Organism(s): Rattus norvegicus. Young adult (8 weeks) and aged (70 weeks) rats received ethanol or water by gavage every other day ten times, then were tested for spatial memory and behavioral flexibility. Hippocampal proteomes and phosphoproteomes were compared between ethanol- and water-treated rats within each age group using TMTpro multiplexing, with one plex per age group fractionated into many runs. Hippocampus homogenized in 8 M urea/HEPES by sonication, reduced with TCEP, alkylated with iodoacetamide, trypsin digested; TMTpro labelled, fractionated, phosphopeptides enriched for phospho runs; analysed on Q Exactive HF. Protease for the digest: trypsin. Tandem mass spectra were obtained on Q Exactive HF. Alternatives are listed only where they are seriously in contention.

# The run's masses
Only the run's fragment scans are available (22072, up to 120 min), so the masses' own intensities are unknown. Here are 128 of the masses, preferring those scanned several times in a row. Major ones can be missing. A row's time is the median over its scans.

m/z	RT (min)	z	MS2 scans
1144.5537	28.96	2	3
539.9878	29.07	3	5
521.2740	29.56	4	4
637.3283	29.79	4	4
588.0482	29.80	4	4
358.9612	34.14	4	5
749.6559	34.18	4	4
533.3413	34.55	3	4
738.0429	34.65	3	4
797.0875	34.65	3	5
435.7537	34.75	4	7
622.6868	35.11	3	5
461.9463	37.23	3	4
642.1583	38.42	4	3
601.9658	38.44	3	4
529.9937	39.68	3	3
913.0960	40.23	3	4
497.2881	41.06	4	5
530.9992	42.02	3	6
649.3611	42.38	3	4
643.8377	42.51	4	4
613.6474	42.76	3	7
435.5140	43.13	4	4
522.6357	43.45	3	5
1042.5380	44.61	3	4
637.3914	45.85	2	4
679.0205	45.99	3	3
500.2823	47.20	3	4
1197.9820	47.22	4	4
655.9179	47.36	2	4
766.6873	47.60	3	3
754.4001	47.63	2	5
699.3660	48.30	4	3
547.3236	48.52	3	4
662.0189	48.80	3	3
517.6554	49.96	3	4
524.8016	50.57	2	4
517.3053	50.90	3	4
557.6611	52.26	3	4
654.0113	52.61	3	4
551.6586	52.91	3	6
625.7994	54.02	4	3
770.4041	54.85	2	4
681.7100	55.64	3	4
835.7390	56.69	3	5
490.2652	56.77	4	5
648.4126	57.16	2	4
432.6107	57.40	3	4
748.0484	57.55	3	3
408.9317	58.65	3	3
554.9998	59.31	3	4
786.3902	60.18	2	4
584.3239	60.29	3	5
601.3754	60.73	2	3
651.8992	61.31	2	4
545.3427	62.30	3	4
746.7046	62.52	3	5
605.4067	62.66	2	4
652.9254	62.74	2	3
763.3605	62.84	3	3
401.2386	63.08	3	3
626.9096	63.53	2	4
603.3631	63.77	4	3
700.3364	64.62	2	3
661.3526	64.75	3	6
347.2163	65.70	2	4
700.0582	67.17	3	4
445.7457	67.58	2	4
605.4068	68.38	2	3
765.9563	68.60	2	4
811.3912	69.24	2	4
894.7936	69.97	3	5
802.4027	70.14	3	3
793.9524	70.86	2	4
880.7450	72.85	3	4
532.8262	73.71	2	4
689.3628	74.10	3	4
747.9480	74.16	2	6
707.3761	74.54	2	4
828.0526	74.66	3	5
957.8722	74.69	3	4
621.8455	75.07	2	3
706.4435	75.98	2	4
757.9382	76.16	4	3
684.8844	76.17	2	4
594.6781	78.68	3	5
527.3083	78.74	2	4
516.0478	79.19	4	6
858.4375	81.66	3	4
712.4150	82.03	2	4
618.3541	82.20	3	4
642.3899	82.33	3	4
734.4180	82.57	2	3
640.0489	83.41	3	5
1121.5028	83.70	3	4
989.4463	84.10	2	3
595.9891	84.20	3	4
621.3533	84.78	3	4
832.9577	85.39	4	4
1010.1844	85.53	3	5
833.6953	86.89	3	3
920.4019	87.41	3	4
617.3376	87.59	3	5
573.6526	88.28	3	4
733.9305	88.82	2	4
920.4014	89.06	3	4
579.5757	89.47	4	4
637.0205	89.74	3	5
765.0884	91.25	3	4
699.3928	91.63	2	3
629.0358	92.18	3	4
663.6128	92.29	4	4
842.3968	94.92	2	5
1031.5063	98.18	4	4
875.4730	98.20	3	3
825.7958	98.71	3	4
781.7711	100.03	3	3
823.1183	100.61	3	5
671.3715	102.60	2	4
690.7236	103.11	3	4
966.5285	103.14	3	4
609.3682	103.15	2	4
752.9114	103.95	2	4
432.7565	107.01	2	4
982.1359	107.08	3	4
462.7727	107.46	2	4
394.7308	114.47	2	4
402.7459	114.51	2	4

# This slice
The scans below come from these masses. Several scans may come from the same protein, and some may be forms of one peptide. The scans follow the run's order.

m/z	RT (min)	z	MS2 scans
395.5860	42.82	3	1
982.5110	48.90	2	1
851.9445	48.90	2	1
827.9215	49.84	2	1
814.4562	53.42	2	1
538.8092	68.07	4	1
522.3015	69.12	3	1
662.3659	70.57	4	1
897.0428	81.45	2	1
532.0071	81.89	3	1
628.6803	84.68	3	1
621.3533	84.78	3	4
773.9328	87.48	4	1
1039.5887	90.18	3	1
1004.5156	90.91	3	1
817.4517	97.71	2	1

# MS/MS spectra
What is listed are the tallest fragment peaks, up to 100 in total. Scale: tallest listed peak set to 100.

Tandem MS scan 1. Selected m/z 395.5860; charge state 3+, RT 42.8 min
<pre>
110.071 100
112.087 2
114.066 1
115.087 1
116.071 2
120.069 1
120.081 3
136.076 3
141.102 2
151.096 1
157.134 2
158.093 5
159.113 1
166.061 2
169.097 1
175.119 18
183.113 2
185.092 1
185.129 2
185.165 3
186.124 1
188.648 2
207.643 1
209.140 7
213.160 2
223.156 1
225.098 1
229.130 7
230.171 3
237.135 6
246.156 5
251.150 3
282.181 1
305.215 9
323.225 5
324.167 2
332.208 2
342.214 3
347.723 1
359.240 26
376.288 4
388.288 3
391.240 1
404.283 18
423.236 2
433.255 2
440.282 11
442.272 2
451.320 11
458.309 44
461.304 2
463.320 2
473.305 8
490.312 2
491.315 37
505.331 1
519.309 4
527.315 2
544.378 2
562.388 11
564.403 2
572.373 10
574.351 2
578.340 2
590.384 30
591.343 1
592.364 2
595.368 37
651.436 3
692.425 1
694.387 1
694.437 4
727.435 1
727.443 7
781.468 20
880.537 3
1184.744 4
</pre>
Best match: [TMTpro]-VSVHVLAR [confident, 99%]
Interpreted peaks: 110.071: immonium H, 458.309: y4, 491.315: b2, 595.368: y5, 590.384: b3, 359.240: y3, 781.468: y7, 404.283: b1, 175.119: y1, 562.388: a3, 572.373: b3-18, 305.215: cleaved tag, 473.305: b2-18, 229.130: y2-17, 209.140: internal VH-28, 727.443: b4, 237.135: internal VH, 246.156: y2, 158.093: y1-17, 1184.744: prec, 694.437: y6, 376.288: a1, 342.214: y3-17, 185.165: internal VL-28, 324.167: internal SVH, 463.320: a2, 213.160: internal VL, 157.134: internal LA-28, 185.129: internal LA, 423.236: internal SVHV, 578.340: y5-17, 112.087: immonium R-17, 391.240: y7^2, 347.723: y6^2

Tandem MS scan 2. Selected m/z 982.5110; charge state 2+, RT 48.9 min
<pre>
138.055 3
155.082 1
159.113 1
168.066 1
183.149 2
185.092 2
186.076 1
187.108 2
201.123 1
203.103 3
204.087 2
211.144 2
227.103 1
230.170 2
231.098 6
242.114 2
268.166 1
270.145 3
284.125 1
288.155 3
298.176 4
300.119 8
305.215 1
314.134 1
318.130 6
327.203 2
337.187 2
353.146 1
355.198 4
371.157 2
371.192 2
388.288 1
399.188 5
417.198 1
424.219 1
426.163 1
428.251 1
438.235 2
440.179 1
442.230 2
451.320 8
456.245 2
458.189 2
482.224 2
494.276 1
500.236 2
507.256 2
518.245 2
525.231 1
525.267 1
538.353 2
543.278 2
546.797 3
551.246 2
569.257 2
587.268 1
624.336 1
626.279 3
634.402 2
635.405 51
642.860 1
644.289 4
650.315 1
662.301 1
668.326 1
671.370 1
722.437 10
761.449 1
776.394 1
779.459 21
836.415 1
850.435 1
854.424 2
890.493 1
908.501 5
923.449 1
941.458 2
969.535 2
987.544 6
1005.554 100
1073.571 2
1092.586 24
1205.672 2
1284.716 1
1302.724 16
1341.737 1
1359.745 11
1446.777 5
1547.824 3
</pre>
Best match: TESVTSGPLSPEGSPSK[TMTpro] [confident, 99%]
Interpreted peaks: 1005.554: y7, 635.405: y3, 1092.586: y8, 779.459: y5, 1302.724: y10, 1359.745: y11, 722.437: y4, 451.320: y1, 300.119: b3-18, 231.098: b2, 318.130: b3, 987.544: y7-18, 399.188: b4-18, 908.501: y6, 1446.777: y12, 355.198: internal SGPL, 298.176: internal PLS, 644.289: b7-18, 546.797: y8^2, 288.155: internal SVT, 1547.824: y13, 203.103: a2, 270.145: internal SVT-18, 371.157: internal SPEG, 183.149: internal PL-28, 538.353: y2, 1205.672: y9, 242.114: internal SGP, 941.458: b10-18, 187.108: internal SV, 500.236: b5-18, 185.092: internal SP, 518.245: b5, 854.424: b9-18, 211.144: internal PL, 642.860: y10-18^2, 305.215: cleaved tag, 761.449: y5-18, 1284.716: y10-18, 890.493: y6-18, 417.198: b4, 662.301: b7, 201.123: internal VT, 155.082: internal GP, 1341.737: y11-18, 159.113: internal SV-28, 671.370: y11-18^2, 284.125: internal PEG, 587.268: b6-18, 268.166: internal GPL, 314.134: internal SPE, 227.103: internal PE

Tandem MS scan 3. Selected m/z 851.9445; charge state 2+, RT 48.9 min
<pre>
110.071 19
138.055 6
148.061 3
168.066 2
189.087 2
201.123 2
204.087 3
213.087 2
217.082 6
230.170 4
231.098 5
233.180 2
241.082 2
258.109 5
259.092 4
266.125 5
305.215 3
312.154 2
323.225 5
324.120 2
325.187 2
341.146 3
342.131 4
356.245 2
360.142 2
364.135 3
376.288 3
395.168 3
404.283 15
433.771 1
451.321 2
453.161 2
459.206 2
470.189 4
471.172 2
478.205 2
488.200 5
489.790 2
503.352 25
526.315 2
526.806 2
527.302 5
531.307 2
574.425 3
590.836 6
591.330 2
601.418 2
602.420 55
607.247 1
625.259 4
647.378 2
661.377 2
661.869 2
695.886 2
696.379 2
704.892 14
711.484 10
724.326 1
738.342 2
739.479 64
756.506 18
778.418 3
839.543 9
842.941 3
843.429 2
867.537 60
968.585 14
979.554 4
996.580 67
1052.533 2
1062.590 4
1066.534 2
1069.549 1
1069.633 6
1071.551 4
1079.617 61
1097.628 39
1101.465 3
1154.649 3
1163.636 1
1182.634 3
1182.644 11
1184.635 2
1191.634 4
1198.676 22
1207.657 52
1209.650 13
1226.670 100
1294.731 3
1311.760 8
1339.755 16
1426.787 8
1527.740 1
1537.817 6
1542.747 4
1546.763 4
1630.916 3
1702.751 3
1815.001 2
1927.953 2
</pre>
Best match: [TMTpro]-VVVHQETEISEE [confident, 99%]
Interpreted peaks: 1226.670: b8, 996.580: b6, 739.479: b4, 1079.617: b7-18, 867.537: b5, 602.420: b3, 1097.628: b7, 503.352: b2, 1198.676: a8, 110.071: immonium H, 1339.755: b9, 404.283: b1, 704.892: b10-18^2, 968.585: a6, 1209.650: b8-17, 711.484: a4, 839.543: a5, 1311.760: a9, 1426.787: b10, 217.082: internal SE, 1069.633: a7, 1537.817: b11-18, 266.125: internal HQ, 231.098: internal ET, 258.109: internal QE, 488.200: internal QETE, 342.131: internal ETE-18, 979.554: b6-17, 259.092: y2-18, 376.288: a1, 574.425: a3, 305.215: cleaved tag, 148.061: y1, 364.135: y3, 395.168: internal HQE, 778.418: b11^2, 1101.465: y9, 842.941: prec-18^2, 189.087: internal SE-28, 213.087: internal ET-18, 661.377: b9-18^2, 661.869: b9-17^2, 201.123: internal IS, 360.142: internal ETE, 843.429: prec-17^2, 489.790: b6-18^2, 459.206: y4-18

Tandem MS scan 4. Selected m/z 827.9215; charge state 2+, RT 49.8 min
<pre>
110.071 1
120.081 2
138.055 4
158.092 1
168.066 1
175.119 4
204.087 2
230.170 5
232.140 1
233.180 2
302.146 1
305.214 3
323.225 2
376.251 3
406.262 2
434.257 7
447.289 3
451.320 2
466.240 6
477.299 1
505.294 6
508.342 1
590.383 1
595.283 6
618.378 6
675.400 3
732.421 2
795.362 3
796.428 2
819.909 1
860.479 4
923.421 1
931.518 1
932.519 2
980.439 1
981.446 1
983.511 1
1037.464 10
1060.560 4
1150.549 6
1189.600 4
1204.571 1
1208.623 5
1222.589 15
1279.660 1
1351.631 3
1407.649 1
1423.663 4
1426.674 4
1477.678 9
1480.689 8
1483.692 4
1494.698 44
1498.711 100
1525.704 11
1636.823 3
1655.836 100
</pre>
Best match: [TMTpro]-EALGGQAEEFSGR [confident, 99%]
Interpreted peaks: 1037.464: y10, 434.257: b1, 618.378: b3, 1150.549: y11, 505.294: b2, 595.283: y5, 466.240: y4, 860.479: b6, 1060.560: b8, 1189.600: b9, 175.119: y1, 305.214: cleaved tag, 795.362: y7, 675.400: b4, 406.262: a1, 732.421: b5, 120.081: immonium F, 158.092: y1-17, 931.518: b7, 232.140: y2, 923.421: y8, 590.383: a3, 302.146: y3-17, 980.439: y9, 477.299: a2

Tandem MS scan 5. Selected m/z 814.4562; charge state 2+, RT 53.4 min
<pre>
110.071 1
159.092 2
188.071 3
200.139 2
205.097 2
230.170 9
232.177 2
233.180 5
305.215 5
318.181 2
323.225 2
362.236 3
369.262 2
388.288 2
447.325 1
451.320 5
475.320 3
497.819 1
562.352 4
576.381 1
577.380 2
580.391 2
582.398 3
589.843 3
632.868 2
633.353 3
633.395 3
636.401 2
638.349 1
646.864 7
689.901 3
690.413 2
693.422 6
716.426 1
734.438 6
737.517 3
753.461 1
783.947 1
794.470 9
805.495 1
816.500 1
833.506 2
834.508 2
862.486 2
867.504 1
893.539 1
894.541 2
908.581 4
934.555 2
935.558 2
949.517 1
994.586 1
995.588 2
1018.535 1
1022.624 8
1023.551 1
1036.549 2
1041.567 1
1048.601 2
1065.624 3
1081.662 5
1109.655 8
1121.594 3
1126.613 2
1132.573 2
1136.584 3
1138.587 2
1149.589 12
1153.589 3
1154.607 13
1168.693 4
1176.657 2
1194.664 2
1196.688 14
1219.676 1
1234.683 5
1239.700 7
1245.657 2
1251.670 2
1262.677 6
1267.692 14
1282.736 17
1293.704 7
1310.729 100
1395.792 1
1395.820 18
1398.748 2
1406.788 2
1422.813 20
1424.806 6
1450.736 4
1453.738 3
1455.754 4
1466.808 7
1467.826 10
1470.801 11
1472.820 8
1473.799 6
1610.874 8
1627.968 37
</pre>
Best match: [TMTpro]-K[TMTpro]GNNSSNIW [confident, 99%]
Interpreted peaks: 1310.729: b7, 1282.736: a7, 1196.688: b6, 1109.655: b5, 1022.624: b4, 1293.704: b7-17, 646.864: b7-18^2, 1081.662: a5, 305.215: cleaved tag, 1168.693: a6, 908.581: b3, 737.517: b1, 589.843: b6-18^2, 1406.788: b8-17, 205.097: y1, 318.181: y2, 159.092: immonium W

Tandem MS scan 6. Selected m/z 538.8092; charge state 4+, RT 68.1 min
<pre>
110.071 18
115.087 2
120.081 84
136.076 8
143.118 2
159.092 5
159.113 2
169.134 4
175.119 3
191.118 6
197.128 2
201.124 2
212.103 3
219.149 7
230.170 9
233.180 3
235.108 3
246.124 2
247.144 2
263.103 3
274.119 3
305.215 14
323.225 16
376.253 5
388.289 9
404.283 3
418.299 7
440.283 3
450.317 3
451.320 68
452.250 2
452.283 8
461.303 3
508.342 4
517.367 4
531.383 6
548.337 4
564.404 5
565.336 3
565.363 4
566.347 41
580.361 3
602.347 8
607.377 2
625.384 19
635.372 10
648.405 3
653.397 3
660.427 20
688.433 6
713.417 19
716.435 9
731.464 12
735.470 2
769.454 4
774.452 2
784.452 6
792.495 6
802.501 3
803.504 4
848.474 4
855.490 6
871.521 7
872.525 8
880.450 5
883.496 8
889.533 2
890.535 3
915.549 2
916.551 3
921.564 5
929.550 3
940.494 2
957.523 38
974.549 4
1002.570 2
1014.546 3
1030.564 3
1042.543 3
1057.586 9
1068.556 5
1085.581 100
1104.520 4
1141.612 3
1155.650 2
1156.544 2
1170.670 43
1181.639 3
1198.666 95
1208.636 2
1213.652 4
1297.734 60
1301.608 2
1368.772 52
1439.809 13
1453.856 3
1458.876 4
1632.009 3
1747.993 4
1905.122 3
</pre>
Best match: [TMTpro]-RPHFDQLVAAFDK[TMTpro] [confident, 99%]
Interpreted peaks: 1085.581: b6, 1198.666: b7, 120.081: immonium F, 451.320: y1, 1297.734: b8, 1368.772: b9, 1170.670: a7, 566.347: y2, 957.523: b5, 713.417: y3, 110.071: immonium H, 305.215: cleaved tag, 1439.809: b10, 1057.586: a6, 855.490: y5, 784.452: y4, 1068.556: b6-17, 548.337: y2-18, 235.108: internal FD-28, 263.103: internal FD, 1181.639: b7-17, 940.494: b5-17

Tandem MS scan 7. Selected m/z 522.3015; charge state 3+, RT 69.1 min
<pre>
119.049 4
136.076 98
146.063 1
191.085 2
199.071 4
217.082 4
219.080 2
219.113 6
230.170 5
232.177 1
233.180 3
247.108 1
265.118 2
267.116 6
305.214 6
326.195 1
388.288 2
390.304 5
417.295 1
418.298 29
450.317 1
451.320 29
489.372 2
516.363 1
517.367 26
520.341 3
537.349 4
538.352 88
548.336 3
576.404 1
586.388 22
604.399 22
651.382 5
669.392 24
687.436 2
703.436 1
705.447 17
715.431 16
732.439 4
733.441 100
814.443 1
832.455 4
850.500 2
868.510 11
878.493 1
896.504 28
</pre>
Best match: [TMTpro]-LVSEYMSK[TMTpro] [confident, 99%]
Interpreted peaks: 733.441: b4, 136.076: immonium Y, 538.352: y2, 418.298: b1, 451.320: y1, 896.504: b5, 517.367: b2, 669.392: y3, 586.388: b3-18, 604.399: b3, 705.447: a4, 715.431: b4-18, 868.510: a5, 305.214: cleaved tag, 651.382: y3-18, 390.304: a1, 832.455: y4, 217.082: internal SE, 199.071: internal SE-18, 520.341: y2-18, 489.372: a2, 191.085: internal MS-28, 219.080: internal MS, 878.493: b5-18, 576.404: a3, 814.443: y4-18, 326.195: y3-18^2

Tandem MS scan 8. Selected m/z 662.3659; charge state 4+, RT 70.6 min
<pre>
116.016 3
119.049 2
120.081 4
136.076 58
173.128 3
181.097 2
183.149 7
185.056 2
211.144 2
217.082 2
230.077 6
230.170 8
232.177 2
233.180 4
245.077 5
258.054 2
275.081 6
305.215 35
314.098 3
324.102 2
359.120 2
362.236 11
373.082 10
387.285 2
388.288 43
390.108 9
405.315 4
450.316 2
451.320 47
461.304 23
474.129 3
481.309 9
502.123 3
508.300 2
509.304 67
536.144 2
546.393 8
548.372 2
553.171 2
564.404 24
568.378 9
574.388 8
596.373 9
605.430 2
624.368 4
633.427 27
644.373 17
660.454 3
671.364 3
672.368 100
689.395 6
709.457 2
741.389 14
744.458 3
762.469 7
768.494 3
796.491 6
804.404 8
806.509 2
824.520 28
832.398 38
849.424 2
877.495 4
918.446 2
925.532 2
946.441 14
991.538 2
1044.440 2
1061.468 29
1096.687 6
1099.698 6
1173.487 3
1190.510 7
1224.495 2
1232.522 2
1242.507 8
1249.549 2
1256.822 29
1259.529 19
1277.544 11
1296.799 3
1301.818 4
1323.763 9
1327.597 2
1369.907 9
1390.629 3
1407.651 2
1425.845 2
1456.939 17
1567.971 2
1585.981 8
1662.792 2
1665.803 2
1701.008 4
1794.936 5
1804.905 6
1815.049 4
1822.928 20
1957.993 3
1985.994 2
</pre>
Best match: [TMTpro]-GFYC[Carbamidomethyl]NDESIK[TMTpro]YPLK[TMTpro] [confident, 99%]
Interpreted peaks: 672.368: b3, 509.304: b2, 136.076: immonium Y, 451.320: y1, 832.398: b4, 305.215: cleaved tag, 1061.468: b6, 1256.822: y5, 824.520: y4, 633.427: internal SIK[TMTpro], 564.404: y2, 1822.928: b10, 1259.529: b8-18, 1456.939: y7, 644.373: a3, 946.441: b5, 362.236: b1, 1277.544: b8, 390.108: internal C[Carbamidomethyl]ND, 481.309: a2, 596.373: internal K[TMTpro]Y, 568.378: internal K[TMTpro]Y-28, 1369.907: y6, 804.404: a4, 1585.981: y8, 546.393: y2-18, 762.469: internal ESIK[TMTpro], 1190.510: b7, 183.149: internal PL-28, 796.491: internal SIK[TMTpro]Y, 1804.905: b10-18, 275.081: internal C[Carbamidomethyl]N, 230.077: internal ND, 1794.936: a10, 245.077: internal DE, 1701.008: y9, 120.081: immonium F, 1815.049: y10, 1390.629: b9, 1173.487: b7-17, 1957.993: a11, 806.509: y4-18, 1985.994: b11, 359.120: internal NDE, 1567.971: y8-18, 709.457: internal IK[TMTpro]Y, 211.144: internal PL, 1044.440: b6-17, 217.082: internal ES, 553.171: internal YC[Carbamidomethyl]ND, 918.446: a5, 324.102: internal YC[Carbamidomethyl], 1249.549: a8

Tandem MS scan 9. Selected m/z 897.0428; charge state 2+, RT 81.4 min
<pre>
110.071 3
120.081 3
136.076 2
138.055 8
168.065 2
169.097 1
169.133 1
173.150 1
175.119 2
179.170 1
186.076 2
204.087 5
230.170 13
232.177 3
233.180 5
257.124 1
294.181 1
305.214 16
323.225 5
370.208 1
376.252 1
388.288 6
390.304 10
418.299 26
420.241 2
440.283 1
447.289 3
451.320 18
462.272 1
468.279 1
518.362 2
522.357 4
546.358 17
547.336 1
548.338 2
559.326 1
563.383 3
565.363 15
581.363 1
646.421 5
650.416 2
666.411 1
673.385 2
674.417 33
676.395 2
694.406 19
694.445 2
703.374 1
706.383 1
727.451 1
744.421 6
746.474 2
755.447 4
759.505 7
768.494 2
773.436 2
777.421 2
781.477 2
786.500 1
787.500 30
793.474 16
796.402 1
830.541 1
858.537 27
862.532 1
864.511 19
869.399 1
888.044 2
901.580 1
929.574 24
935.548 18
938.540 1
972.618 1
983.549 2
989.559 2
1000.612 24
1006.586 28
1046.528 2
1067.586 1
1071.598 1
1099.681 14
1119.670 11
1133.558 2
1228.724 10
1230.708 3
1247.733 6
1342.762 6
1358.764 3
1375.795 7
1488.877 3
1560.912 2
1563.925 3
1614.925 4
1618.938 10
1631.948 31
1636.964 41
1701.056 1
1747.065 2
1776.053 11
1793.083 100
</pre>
Best match: [TMTpro]-LQQIAAAVENK[TMTpro] [confident, 99%]
Interpreted peaks: 1793.083: prec, 674.417: b3, 787.500: b4, 1006.586: y7, 858.537: b5, 418.299: b1, 1000.612: b7, 929.574: b6, 694.406: y3, 864.511: y5, 935.548: y6, 451.320: y1, 546.358: b2, 793.474: y4, 305.214: cleaved tag, 565.363: y2, 1099.681: b8, 1119.670: y8, 1228.724: b9, 390.304: a1, 759.505: a4, 1375.795: y10, 1247.733: y9, 1342.762: b10, 646.421: a3, 1358.764: y10-17, 1230.708: y9-17, 676.395: y3-18, 888.044: prec-18^2, 518.362: a2, 989.559: y7-17, 548.338: y2-17, 901.580: a6, 257.124: internal QQ, 468.279: y6^2, 830.541: a5, 370.208: internal QQI, 972.618: a7

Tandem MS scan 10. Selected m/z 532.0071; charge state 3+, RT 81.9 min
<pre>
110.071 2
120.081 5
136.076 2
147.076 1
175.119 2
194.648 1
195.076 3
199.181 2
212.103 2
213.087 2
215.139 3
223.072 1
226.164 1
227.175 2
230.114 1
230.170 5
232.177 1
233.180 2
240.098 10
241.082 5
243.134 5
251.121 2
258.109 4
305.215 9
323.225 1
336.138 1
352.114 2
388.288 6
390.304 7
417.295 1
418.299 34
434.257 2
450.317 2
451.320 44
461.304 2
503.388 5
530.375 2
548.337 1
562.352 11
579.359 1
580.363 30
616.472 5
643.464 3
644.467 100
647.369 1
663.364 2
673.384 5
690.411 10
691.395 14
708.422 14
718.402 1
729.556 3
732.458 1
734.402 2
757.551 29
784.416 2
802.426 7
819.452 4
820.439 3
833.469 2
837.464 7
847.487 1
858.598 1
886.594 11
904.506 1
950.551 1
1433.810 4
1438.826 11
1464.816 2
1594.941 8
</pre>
Best match: [TMTpro]-LILLEQEK[TMTpro] [confident, 99%]
Interpreted peaks: 644.467: b3, 451.320: y1, 418.299: b1, 580.363: y2, 757.551: b4, 691.395: y3-17, 708.422: y3, 562.352: y2-18, 886.594: b5, 690.411: y3-18, 240.098: internal EQ-18, 305.215: cleaved tag, 837.464: y4, 390.304: a1, 616.472: a3, 243.134: internal LE, 503.388: a2, 819.452: y4-18, 258.109: internal EQ, 729.556: a4, 820.439: y4-17, 215.139: internal LE-28, 199.181: internal IL-28, 227.175: internal IL, 226.164: y1^2, 858.598: a5, 950.551: y5, 230.114: internal EQ-28

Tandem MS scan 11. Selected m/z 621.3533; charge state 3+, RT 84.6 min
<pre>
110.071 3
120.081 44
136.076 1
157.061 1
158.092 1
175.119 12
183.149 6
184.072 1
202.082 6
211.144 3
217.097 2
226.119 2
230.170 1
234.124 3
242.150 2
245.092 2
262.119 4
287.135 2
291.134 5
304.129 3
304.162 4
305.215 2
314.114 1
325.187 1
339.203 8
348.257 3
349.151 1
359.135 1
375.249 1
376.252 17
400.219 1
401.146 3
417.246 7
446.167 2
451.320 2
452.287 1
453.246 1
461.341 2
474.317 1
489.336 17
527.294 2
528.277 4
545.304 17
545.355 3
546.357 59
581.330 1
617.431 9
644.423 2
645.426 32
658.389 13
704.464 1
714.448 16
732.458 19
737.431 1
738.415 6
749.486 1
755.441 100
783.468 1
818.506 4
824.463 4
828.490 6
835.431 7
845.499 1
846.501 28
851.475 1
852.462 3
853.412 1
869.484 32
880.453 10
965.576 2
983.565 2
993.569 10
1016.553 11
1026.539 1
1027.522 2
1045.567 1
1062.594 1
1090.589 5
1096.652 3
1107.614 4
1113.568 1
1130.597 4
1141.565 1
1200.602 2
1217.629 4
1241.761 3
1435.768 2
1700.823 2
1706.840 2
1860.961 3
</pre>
Best match: [TMTpro]-AIGVSNFNPLQIER [confident, 99%]
Interpreted peaks: 755.441: y6, 546.357: b3, 120.081: immonium F, 645.426: b4, 869.484: y7, 846.501: b6, 732.458: b5, 376.252: b1, 489.336: b2, 545.304: y4, 714.448: b5-18, 658.389: y5, 175.119: y1, 1016.553: y8, 993.569: b7, 617.431: a4, 339.203: internal PLQ, 417.246: y3, 202.082: internal SN, 183.149: internal PL-28, 738.415: y6-17, 828.490: b6-18, 1090.589: b8-17, 528.277: y4-17, 262.119: internal NF, 304.162: y2, 1130.597: y9, 1217.629: y10, 1107.614: b8, 818.506: a6, 348.257: a1, 852.462: y7-17, 211.144: internal PL, 234.124: internal NF-28, 527.294: y4-18, 305.215: cleaved tag, 461.341: a2, 1200.602: y10-17, 965.576: a7, 242.150: internal LQ, 287.135: y2-17, 452.287: internal PLQI, 737.431: y6-18, 158.092: y1-17, 704.464: a5, 1113.568: y9-17, 851.475: y7-18, 400.219: y3-17, 349.151: internal SNF, 184.072: internal SN-18, 453.246: internal NPLQ, 581.330: internal PLQIE, 325.187: internal NPL

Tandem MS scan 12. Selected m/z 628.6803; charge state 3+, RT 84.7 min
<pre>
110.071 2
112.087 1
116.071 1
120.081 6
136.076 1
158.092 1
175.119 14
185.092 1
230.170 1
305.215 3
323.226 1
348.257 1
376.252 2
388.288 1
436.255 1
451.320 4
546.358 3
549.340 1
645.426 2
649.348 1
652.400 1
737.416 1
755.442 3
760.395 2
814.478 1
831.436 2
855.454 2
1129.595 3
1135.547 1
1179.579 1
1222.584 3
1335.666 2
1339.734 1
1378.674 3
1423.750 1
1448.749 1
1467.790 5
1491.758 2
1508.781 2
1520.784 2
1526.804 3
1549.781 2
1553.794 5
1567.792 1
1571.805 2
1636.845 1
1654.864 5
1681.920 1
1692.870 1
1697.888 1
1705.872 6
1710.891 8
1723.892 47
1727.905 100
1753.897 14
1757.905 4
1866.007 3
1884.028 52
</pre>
Best match: not identified

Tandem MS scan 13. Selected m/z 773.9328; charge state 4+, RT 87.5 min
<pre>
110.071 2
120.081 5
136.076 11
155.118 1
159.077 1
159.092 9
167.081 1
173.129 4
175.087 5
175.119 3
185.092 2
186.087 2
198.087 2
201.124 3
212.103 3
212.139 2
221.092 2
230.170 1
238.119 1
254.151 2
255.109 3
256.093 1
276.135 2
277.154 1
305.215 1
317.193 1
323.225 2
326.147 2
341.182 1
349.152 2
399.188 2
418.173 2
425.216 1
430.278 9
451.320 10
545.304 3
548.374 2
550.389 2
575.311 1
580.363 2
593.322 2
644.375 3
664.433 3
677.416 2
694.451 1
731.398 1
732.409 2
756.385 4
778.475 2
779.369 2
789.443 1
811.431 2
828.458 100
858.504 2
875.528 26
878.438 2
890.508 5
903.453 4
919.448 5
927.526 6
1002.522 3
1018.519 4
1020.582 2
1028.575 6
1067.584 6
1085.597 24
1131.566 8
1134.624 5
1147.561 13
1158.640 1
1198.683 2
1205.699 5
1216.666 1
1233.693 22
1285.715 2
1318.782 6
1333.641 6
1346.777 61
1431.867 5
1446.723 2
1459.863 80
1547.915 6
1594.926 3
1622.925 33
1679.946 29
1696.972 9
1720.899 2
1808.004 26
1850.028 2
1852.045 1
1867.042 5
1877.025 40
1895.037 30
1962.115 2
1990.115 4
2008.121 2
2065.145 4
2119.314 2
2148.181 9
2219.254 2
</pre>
Best match: [TMTpro]-YGIRPENVIIYGQSIGTVPSVDLAAR [confident, 99%]
Interpreted peaks: 828.458: y8, 1459.863: b10, 1346.777: b9, 1877.025: b14-18, 1622.925: b11, 1895.037: b14, 1679.946: b12, 1808.004: b13, 1085.597: y11, 1233.693: b8, 136.076: immonium Y, 430.278: y4, 2148.181: b17-18, 1318.782: a9, 1067.584: y11-18, 1028.575: y10, 927.526: y9, 1205.699: a8, 1431.867: a10, 1867.042: a14, 1134.624: b7, 1990.115: b15-18, 173.129: internal SI-28, 2065.145: b16, 175.119: y1, 644.375: y6, 545.304: y5, 1594.926: a11, 201.124: internal SI, 399.188: internal PSVD, 349.152: internal YGQ, 1198.683: y12, 186.087: internal GQ, 2008.121: b15, 1285.715: y13, 811.431: y8-17, 185.092: internal PS, 1020.582: b6, 221.092: internal YG, 305.215: cleaved tag, 1216.666: b8-17, 317.193: y3, 277.154: internal IY, 731.398: y7, 167.081: internal PS-18, 159.077: internal GT

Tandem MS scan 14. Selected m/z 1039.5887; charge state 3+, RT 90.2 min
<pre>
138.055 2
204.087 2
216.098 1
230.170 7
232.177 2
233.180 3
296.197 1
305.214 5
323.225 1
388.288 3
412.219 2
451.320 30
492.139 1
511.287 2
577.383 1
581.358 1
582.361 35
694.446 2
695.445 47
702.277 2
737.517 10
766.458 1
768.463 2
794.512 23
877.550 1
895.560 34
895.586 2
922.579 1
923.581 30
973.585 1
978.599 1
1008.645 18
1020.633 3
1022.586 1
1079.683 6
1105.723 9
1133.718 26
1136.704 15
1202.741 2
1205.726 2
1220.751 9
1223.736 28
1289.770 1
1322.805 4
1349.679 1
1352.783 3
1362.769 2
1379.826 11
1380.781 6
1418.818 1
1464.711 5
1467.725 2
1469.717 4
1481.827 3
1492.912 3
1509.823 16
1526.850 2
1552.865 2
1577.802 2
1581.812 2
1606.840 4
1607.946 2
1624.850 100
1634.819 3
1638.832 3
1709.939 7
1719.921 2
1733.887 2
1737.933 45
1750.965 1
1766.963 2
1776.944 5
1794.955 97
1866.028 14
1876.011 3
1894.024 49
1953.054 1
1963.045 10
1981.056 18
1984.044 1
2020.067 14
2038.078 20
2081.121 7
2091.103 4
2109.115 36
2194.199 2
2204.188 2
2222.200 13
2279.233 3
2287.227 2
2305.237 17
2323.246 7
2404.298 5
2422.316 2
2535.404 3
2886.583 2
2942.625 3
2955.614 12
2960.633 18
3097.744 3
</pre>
Best match: [TMTpro]-K[TMTpro]GEPISC[Carbamidomethyl]EDLGVSGALTVLMK[TMTpro] [confident, 99%]
Interpreted peaks: 1624.850: b9, 1794.955: b11, 1894.024: b12, 695.445: y3, 1737.933: b10, 2109.115: b15, 582.361: y2, 895.560: y5, 923.581: b3, 451.320: y1, 1223.736: y9, 1133.718: b5, 794.512: y4, 2038.078: b14, 1008.645: y6, 1981.056: b13, 2305.237: b17-18, 1509.823: b8, 1136.704: y8, 2020.067: b14-18, 1866.028: a12, 2222.200: b16, 1379.826: y11, 737.517: b1, 1963.045: b13-18, 1105.723: a5, 1220.751: b6, 1709.939: a10, 2323.246: b17, 2081.121: a15, 1079.683: y7, 1380.781: b7, 1776.944: b11-18, 2404.298: b18-18, 305.214: cleaved tag, 1322.805: y10, 2091.103: b15-18, 1606.840: b9-18, 1020.633: b4, 1876.011: b12-18, 1492.912: y12, 1352.783: a7, 1481.827: a8, 2535.404: b19, 1205.726: y9-18, 702.277: internal PISC[Carbamidomethyl]ED, 1362.769: b7-18, 2422.316: b18, 1202.741: b6-18, 1719.921: b10-18, 1766.963: a11, 2204.188: b16-18, 1607.946: y13, 895.586: a3, 2194.199: a16, 1953.054: a13, 216.098: internal SGA, 1984.044: y16, 492.139: internal SC[Carbamidomethyl]ED, 877.550: y5-18

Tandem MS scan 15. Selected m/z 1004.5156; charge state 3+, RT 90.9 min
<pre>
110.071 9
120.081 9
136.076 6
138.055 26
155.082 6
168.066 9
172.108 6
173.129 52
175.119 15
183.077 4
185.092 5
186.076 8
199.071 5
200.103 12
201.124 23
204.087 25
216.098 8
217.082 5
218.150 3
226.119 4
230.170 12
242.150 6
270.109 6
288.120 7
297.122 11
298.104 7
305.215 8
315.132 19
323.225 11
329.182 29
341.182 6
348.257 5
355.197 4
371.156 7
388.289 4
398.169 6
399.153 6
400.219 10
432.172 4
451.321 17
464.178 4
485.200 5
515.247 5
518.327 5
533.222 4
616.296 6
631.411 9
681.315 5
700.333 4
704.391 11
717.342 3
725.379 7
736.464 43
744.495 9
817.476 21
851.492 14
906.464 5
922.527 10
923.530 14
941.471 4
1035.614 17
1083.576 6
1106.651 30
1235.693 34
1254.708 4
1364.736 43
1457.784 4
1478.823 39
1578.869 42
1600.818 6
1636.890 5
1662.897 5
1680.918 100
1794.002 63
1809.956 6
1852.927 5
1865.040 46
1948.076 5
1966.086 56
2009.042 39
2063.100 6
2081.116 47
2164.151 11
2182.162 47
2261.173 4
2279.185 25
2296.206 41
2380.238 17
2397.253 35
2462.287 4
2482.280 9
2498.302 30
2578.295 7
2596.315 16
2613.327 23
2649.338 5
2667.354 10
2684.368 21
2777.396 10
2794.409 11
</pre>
Best match: SLQADTTNTDTALTTLEEALADK[TMTpro]ER [confident, 99%]
Interpreted peaks: 173.129: a2, 1364.736: y9, 736.464: y3, 1578.869: y11, 1235.693: y8, 1106.651: y7, 329.182: b3, 201.124: b2, 315.132: internal QAD, 1035.614: y6, 175.119: y1, 851.492: y4, 2794.409: y23-17, 2164.151: y17-17, 922.527: y5, 400.219: b4, 305.215: cleaved tag, 288.120: internal ADT, 616.296: b6, 270.109: internal ADT-18, 2063.100: y16-17, 515.247: b5, 1662.897: y12-17, 432.172: internal DTTN, 717.342: b7

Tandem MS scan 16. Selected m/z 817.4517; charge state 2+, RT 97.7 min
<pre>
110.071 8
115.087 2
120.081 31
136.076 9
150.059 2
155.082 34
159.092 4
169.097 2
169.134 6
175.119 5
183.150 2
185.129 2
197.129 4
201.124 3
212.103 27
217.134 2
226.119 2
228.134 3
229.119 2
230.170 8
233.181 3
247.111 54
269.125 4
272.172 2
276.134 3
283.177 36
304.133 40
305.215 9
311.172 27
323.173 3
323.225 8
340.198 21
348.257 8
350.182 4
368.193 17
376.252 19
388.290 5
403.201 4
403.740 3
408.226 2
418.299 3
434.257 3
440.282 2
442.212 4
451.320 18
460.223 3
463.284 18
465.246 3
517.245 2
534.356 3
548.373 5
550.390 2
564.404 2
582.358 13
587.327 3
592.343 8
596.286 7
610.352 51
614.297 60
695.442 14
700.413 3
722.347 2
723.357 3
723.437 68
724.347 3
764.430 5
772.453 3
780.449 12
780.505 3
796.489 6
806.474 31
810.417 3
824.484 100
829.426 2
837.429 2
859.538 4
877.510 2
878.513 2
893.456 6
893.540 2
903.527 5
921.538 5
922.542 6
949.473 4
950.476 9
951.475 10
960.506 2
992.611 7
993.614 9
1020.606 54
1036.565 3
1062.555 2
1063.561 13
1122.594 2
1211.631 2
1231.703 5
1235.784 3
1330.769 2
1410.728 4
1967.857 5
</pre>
Best match: [TMTpro]-ASFITPVPGGVGPM [confident, 99%]
Interpreted peaks: 824.484: b5, 723.437: b4, 614.297: y7, 1020.606: b7, 247.111: y2, 610.352: b3, 304.133: y3, 155.082: internal PG, 806.474: b5-18, 120.081: immonium F, 311.172: internal VPGG, 212.103: internal PGG, 376.252: b1, 463.284: b2, 368.193: internal PGGVG, 695.442: a4, 582.358: a3, 305.215: cleaved tag, 348.257: a1, 592.343: b3-18, 992.611: a7, 796.489: a5, 169.134: internal PV-28, 893.456: y10-18, 1231.703: b10, 903.527: b6-18, 921.538: b6, 197.129: internal PV, 403.201: y4, 465.246: internal PGGVGP, 460.223: y5, 810.417: y9, 893.540: a6, 1330.769: b11, 517.245: y6, 408.226: internal PVPGG, 150.059: y1

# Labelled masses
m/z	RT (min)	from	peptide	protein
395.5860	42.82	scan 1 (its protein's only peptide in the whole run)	[TMTpro]-VSVHVLAR	Ide (rests on one peptide)
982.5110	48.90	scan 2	TESVTSGPLSPEGSPSK[TMTpro]	Add2
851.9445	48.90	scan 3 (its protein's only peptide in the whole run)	[TMTpro]-VVVHQETEISEE	Epb41 (rests on one peptide)
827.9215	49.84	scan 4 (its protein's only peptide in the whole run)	[TMTpro]-EALGGQAEEFSGR	Cyp2s1 (rests on one peptide)
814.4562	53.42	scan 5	[TMTpro]-K[TMTpro]GNNSSNIW	Add2
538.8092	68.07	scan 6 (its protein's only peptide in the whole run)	[TMTpro]-RPHFDQLVAAFDK[TMTpro]	Ephb6 (rests on one peptide)
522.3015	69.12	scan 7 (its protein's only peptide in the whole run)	[TMTpro]-LVSEYMSK[TMTpro]	Adh5 (rests on one peptide)
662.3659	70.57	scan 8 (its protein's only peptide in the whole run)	[TMTpro]-GFYC[Carbamidomethyl]NDESIK[TMTpro]YPLK[TMTpro]	Plpp3 (rests on one peptide)
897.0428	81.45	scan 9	[TMTpro]-LQQIAAAVENK[TMTpro]	Plxnb1
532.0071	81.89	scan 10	[TMTpro]-LILLEQEK[TMTpro]	Add2
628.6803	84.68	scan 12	unknown	-
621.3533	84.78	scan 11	[TMTpro]-AIGVSNFNPLQIER	Akr1b1
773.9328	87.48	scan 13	[TMTpro]-YGIRPENVIIYGQSIGTVPSVDLAAR	Abhd17b
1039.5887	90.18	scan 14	[TMTpro]-K[TMTpro]GEPISC[Carbamidomethyl]EDLGVSGALTVLMK[TMTpro]	Mthfd1
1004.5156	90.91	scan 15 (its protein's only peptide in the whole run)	SLQADTTNTDTALTTLEEALADK[TMTpro]ER	Erc1 (rests on one peptide)
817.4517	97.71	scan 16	[TMTpro]-ASFITPVPGGVGPM	Mthfd1 (or a close relative)

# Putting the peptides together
- Scans 2, 5 and 10: 3 peptides of Beta-adducin (Add2, Q05764). These scans cover residues 77-85, 329-336 and 683-699 of its 725 residues.
- Scans 14 and 16: 2 peptides of C-1-tetrahydrofolate synthase, cytoplasmic (Mthfd1, P27653). These scans cover residues 265-278 and 596-616 of its 935 residues. 1 of the peptides could also come from a close relative.